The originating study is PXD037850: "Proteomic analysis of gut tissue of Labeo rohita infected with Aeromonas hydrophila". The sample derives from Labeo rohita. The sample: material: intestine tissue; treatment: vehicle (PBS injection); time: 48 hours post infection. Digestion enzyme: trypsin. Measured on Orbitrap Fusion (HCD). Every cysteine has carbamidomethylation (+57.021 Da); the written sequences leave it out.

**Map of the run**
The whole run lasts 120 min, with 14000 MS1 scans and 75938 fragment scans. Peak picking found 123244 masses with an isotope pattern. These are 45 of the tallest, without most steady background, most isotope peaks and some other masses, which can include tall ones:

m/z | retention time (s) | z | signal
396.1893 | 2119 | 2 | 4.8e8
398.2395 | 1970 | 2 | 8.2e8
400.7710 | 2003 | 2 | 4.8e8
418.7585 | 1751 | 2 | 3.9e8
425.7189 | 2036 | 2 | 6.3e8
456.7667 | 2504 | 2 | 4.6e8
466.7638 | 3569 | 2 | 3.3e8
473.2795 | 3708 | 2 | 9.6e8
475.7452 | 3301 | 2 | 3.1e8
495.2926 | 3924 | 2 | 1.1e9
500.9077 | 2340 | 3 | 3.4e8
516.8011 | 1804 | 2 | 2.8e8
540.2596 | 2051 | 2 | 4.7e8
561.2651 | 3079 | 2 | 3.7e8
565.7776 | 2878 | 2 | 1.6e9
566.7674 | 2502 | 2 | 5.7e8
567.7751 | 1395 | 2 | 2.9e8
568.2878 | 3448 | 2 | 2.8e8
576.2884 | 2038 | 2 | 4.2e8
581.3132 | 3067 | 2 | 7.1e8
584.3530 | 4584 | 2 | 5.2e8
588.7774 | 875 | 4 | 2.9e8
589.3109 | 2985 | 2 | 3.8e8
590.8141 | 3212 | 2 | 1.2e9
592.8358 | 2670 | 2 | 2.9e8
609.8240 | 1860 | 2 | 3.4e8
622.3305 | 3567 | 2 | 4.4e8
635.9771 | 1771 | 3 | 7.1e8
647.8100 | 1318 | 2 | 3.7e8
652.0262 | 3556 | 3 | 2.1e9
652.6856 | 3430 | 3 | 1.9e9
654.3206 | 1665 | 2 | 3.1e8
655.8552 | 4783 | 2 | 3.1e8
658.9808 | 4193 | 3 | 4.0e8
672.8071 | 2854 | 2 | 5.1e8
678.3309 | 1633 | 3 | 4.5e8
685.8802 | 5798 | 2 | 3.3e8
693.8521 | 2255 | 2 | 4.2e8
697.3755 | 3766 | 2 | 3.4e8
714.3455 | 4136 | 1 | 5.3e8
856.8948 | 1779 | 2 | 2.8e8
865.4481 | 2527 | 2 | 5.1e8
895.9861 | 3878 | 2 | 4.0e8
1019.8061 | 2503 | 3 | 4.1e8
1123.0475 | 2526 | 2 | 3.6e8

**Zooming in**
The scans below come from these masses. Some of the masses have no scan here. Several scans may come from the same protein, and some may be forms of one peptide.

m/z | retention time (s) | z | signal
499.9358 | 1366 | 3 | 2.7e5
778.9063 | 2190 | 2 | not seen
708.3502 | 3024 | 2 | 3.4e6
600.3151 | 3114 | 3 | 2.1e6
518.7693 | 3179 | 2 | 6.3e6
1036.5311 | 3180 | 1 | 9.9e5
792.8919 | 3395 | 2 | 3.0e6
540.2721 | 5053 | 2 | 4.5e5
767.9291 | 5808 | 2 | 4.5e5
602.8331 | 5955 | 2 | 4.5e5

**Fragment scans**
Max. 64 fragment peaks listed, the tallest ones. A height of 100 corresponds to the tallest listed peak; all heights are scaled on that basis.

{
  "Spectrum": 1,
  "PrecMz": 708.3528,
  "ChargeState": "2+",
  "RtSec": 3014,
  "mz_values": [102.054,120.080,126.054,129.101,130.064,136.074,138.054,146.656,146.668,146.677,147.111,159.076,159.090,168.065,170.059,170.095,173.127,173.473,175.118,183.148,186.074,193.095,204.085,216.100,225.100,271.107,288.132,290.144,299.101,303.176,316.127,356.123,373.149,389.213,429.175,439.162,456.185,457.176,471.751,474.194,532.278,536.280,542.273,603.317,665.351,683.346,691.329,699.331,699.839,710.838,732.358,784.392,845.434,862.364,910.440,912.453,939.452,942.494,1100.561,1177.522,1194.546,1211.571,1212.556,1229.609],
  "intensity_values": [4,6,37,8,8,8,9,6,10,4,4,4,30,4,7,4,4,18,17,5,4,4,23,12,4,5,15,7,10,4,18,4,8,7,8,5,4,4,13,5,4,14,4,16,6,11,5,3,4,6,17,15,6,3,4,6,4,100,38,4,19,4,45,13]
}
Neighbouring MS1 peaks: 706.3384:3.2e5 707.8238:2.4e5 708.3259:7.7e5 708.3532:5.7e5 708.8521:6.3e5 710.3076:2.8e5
Sequence: WEGTPLEATQQR
Confidence: confident
Protein: NADH dehydrogenase [ubiquinone] 1 beta subcomplex subunit 3 (ROHU_032486, A0A498LJ72)
Peak labels:
E immonium: 102.054
GT internal: 159.076
W immonium: 159.090
y1: 175.118
a2: 288.132
y2: 303.176
b2: 316.127
b3: 373.149
b4-H2O: 456.185
y8 2+: 471.751
b4: 474.194
y4: 532.278
y10-NH3 2+: 542.273
y5: 603.317
precursor-H2O 2+: 699.331
precursor-NH3 2+: 699.839
y6: 732.358
y7: 845.434
y8: 942.494
y10: 1100.561
y11: 1229.609

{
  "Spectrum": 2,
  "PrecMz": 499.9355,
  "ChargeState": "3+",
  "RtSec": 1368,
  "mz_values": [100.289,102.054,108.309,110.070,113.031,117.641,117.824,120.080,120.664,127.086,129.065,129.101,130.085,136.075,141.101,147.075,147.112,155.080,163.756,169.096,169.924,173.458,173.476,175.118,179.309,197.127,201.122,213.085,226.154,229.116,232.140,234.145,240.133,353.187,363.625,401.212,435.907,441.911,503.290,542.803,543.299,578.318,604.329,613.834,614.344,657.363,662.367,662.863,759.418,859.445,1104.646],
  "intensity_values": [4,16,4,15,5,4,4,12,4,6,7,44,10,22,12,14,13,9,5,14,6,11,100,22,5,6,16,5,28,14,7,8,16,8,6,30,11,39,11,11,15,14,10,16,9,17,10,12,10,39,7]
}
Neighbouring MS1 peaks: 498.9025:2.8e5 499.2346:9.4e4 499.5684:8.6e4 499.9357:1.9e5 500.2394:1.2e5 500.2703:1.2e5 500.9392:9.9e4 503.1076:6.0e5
Sequence: SSPAAPKPGTPTTASK
Confidence: confident
Protein: BTB/POZ domain-containing protein (H4Q32_029274, A0ABQ8MW65)
Peak labels:
y1-H2O: 129.101
y1-NH3: 130.085
a2: 147.075
y1: 147.112
y2: 234.145
PAA internal: 240.133
y7 2+: 353.187
y14 3+: 441.911
y11 2+: 542.803
y12 2+: 578.318
y6: 604.329
y13 2+: 613.834
y14 2+: 662.367
y14 2+ 13C: 662.863
y9: 859.445

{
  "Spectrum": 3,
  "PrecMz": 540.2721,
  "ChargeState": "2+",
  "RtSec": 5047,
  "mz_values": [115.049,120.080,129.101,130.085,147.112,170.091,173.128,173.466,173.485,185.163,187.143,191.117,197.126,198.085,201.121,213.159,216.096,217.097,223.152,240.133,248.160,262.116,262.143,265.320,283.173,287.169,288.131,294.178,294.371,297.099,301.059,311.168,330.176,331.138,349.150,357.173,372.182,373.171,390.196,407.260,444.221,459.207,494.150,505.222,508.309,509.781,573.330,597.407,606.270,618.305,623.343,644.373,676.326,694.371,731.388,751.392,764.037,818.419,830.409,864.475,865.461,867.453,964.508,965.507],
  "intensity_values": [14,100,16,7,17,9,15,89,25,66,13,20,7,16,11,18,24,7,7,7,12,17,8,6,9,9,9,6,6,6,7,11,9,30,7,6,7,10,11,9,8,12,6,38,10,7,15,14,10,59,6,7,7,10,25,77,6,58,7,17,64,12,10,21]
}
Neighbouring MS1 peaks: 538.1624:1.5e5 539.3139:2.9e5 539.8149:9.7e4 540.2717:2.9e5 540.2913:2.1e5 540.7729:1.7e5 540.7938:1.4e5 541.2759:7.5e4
Sequence: (carb)-AFSIIDQDK
Confidence: probable
Protein: Parvalbumin (ROHU_012296, A0A498NAJ1)
Peak labels:
b1: 115.049
F immonium: 120.080
y1-H2O: 129.101
y1-NH3: 130.085
y1: 147.112
b2: 262.116
b3-H2O: 331.138
b3: 349.150
IDQ internal: 357.173
y3-H2O: 372.182
y3-NH3: 373.171
y3: 390.196
b4-H2O: 444.221
y4: 505.222
y5: 618.305
y6: 731.388
y7: 818.419

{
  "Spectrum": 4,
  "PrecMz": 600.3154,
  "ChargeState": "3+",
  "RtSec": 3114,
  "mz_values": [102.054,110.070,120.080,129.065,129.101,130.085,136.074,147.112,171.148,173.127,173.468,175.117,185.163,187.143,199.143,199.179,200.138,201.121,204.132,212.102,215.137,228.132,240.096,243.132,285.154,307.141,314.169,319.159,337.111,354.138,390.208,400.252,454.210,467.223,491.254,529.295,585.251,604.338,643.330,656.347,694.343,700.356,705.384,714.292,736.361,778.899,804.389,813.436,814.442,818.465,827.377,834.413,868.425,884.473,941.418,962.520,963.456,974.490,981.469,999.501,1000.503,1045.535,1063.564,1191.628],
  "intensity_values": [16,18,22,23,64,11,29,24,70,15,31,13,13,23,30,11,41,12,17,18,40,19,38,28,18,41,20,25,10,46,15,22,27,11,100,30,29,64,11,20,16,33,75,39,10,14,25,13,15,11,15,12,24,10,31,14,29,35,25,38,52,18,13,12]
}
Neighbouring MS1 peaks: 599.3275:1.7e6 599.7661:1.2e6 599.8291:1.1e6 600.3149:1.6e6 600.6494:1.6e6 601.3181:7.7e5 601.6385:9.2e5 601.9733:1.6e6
Sequence: LQ(deam)LDHQTGSLTITNTR
Confidence: confident
Protein: Carcinoembryonic antigen-related cell adhesion molecule 1 (H4Q32_028967, A0ABQ8LE64)
Peak labels:
H immonium: 110.070
y1: 175.117
a2: 215.137
b2: 243.132
y3: 390.208
b4-NH3: 454.210
y4: 491.254
y5: 604.338
y6: 705.384
b6: 736.361
y14 2+: 778.899
b15-NH3 2+: 804.389
y7: 818.465
y15-H2O 2+: 834.413
y9: 962.520
b9-H2O: 963.456
b9: 981.469
y10: 1063.564
y11: 1191.628

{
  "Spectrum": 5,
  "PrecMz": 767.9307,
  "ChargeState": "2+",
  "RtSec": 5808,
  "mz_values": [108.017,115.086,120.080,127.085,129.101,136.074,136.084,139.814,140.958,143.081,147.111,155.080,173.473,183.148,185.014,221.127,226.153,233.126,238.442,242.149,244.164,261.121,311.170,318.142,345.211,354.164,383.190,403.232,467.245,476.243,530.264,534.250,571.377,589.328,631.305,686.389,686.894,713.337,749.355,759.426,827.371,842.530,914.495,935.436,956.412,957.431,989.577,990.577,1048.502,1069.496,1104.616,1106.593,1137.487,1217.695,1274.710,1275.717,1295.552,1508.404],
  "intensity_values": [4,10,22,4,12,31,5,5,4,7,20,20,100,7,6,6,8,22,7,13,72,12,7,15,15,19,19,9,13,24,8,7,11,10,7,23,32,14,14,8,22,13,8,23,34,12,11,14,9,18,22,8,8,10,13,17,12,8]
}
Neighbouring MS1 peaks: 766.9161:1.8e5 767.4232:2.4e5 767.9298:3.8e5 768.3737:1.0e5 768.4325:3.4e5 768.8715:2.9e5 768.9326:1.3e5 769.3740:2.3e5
Sequence: YPGLDFSAILLTPK
Confidence: confident
Protein: Acylamino-acid-releasing enzyme (ROHU_023765, A0A498MLK0)
Peak labels:
F immonium: 120.080
y1-H2O: 129.101
Y immonium: 136.074
y1: 147.111
y2-H2O: 226.153
a2: 233.126
y2: 244.164
b2: 261.121
b3: 318.142
y3: 345.211
PGLD internal: 383.190
y5: 571.377
y13 2+: 686.389
y13 2+ 13C: 686.894
y8: 842.530
y10: 1104.616
y11: 1217.695

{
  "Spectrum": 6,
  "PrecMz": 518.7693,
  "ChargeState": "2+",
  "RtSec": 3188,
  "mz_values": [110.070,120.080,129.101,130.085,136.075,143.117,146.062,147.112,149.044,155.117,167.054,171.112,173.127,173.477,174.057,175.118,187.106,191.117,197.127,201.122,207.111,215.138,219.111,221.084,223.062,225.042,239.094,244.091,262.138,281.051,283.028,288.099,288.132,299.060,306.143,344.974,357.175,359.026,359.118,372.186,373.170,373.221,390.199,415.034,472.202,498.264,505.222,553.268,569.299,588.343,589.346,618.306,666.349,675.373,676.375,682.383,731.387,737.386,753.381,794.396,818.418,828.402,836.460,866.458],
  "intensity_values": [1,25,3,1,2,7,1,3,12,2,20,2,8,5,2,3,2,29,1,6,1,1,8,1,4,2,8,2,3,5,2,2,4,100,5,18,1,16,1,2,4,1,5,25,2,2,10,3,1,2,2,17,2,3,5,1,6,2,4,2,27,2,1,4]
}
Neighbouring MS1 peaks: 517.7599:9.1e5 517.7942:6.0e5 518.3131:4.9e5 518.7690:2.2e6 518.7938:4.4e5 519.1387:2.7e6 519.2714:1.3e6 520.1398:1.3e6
Relative to scan 3, this peptide measures about 43.01 Da lighter. The peaks in common include scan 3's y1, y3, y4, y5, y6 and y7. Shifted by that mass: scan 3's b2 to 219.111, b3 to 306.143.
Sequence: AFSIIDQDK
Confidence: confident
Protein: Parvalbumin (ROHU_012296, A0A498NAJ1)
Peak labels:
F immonium: 120.080
y1-H2O: 129.101
y1-NH3: 130.085
y1: 147.112
a2: 191.117
b2: 219.111
y2: 262.138
b3-H2O: 288.132
b3: 306.143
IDQ internal: 357.175
DQD internal: 359.118
y3-H2O: 372.186
y3-NH3: 373.170
y3: 390.199
IDQD internal: 472.202
y4: 505.222
y5: 618.306
y6: 731.387
y7: 818.418

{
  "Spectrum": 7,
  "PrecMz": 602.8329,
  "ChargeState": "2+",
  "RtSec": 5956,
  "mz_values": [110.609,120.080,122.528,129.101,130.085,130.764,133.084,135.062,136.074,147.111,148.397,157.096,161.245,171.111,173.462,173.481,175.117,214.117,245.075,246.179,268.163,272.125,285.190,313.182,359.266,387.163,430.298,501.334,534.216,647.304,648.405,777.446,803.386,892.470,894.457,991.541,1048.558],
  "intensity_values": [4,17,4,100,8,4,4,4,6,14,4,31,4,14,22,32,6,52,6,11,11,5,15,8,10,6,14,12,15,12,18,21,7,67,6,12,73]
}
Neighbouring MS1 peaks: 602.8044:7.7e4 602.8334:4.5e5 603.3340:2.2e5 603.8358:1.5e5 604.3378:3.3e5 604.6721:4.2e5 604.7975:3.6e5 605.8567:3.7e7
Sequence: (carb)-IGVDEFAALVK
Confidence: probable
Protein: Parvalbumin (ROHU_012296, A0A498NAJ1)
Peak labels:
F immonium: 120.080
a1: 129.101
y1-NH3: 130.085
y1: 147.111
b1: 157.096
b2: 214.117
DE internal: 245.075
y2: 246.179
a3: 285.190
b3: 313.182
y3: 359.266
y4: 430.298
y5: 501.334
y6: 648.405
y7: 777.446
y8: 892.470
y9: 991.541
y10: 1048.558

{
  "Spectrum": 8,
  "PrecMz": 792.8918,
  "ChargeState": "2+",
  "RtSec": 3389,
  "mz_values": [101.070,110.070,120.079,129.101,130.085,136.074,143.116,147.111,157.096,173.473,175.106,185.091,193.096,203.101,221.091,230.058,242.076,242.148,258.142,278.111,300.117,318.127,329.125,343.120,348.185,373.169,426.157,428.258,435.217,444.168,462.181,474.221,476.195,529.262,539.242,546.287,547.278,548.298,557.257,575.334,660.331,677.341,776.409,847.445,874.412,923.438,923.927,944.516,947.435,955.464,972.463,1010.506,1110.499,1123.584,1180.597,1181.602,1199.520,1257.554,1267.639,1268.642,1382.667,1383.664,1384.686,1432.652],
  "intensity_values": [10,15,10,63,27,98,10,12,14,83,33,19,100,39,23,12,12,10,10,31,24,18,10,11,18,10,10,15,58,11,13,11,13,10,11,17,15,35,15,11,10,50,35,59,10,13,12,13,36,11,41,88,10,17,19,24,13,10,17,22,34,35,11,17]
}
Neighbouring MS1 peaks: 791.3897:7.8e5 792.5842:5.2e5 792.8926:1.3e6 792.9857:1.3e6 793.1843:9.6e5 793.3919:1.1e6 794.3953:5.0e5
Sequence: TTDSGLYAVEISSNK
Confidence: confident
Protein: Carcinoembryonic antigen-related cell adhesion molecule 1 (H4Q32_028967, A0ABQ8LE64)
Peak labels:
y1-H2O: 129.101
y1-NH3: 130.085
Y immonium: 136.074
y1: 147.111
a2: 175.106
b2-H2O: 185.091
b2: 203.101
SGL internal: 258.142
b3-H2O: 300.117
b3: 318.127
y3: 348.185
DSGL internal: 373.169
y4: 435.217
b5-H2O: 444.168
b5: 462.181
y5: 548.298
b6-H2O: 557.257
y6: 677.341
y7: 776.409
y8: 847.445
y9: 1010.506
y10: 1123.584
y12: 1267.639
y12 13C: 1268.642
y13: 1382.667
y13 13C: 1383.664

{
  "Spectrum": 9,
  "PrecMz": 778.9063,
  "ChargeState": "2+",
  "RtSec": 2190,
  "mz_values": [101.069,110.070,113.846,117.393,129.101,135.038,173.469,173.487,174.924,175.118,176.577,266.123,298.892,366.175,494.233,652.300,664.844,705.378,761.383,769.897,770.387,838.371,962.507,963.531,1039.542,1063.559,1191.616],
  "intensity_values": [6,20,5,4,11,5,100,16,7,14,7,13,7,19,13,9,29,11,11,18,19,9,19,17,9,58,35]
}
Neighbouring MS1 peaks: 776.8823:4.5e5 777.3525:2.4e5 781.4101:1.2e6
Against scan 4, this peptide measures about 242.13 Da lighter. Shared peaks include that scan's y1, y6, y9, y10 and y11. Moved by the same mass: scan 4's b6 to 494.233 (b4 here).
Sequence: LDHQTGSLTITNTR
Confidence: probable
Protein: Carcinoembryonic antigen-related cell adhesion molecule 1 (H4Q32_028967, A0ABQ8LE64)
Peak labels:
Q immonium: 101.069
H immonium: 110.070
y1: 175.118
HQ internal: 266.123
b3: 366.175
b4: 494.233
b6: 652.300
y12 2+: 664.844
y6: 705.378
precursor-H2O 2+: 769.897
precursor-NH3 2+: 770.387
y9: 962.507
y10: 1063.559
y11: 1191.616

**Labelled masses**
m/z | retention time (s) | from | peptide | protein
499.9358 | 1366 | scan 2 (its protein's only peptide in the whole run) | SSPAAPKPGTPTTASK | BTB/POZ domain-containing protein (A0ABQ8MW65) (rests on one peptide)
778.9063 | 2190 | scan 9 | LDHQTGSLTITNTR | Carcinoembryonic antigen-related cell adhesion molecule 1 (A0ABQ8LE64)
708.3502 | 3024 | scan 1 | WEGTPLEATQQR | NADH dehydrogenase [ubiquinone] 1 beta subcomplex subunit 3 (A0A498LJ72)
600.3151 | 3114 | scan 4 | LQ(deam)LDHQTGSLTITNTR | Carcinoembryonic antigen-related cell adhesion molecule 1 (A0ABQ8LE64)
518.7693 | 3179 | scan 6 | AFSIIDQDK | Parvalbumin (A0A498NAJ1)
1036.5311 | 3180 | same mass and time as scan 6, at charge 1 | AFSIIDQDK | Parvalbumin (A0A498NAJ1)
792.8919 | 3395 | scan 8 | TTDSGLYAVEISSNK | Carcinoembryonic antigen-related cell adhesion molecule 1 (A0ABQ8LE64)
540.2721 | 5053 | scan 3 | (carb)-AFSIIDQDK | Parvalbumin (A0A498NAJ1)
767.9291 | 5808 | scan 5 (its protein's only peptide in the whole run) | YPGLDFSAILLTPK | Acylamino-acid-releasing enzyme (A0A498MLK0) (rests on one peptide)
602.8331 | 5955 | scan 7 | (carb)-IGVDEFAALVK | Parvalbumin (A0A498NAJ1)

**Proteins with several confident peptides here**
- Scans 3, 6 and 7: 2 peptides of Parvalbumin (ROHU_012296, A0A498NAJ1). These scans cover residues 47-55 and 98-108 of its 109 residues.
- Scans 4, 8 and 9: 3 peptides of Carcinoembryonic antigen-related cell adhesion molecule 1 (H4Q32_028967, A0ABQ8LE64). These scans cover residues 181-211 of its 297 residues.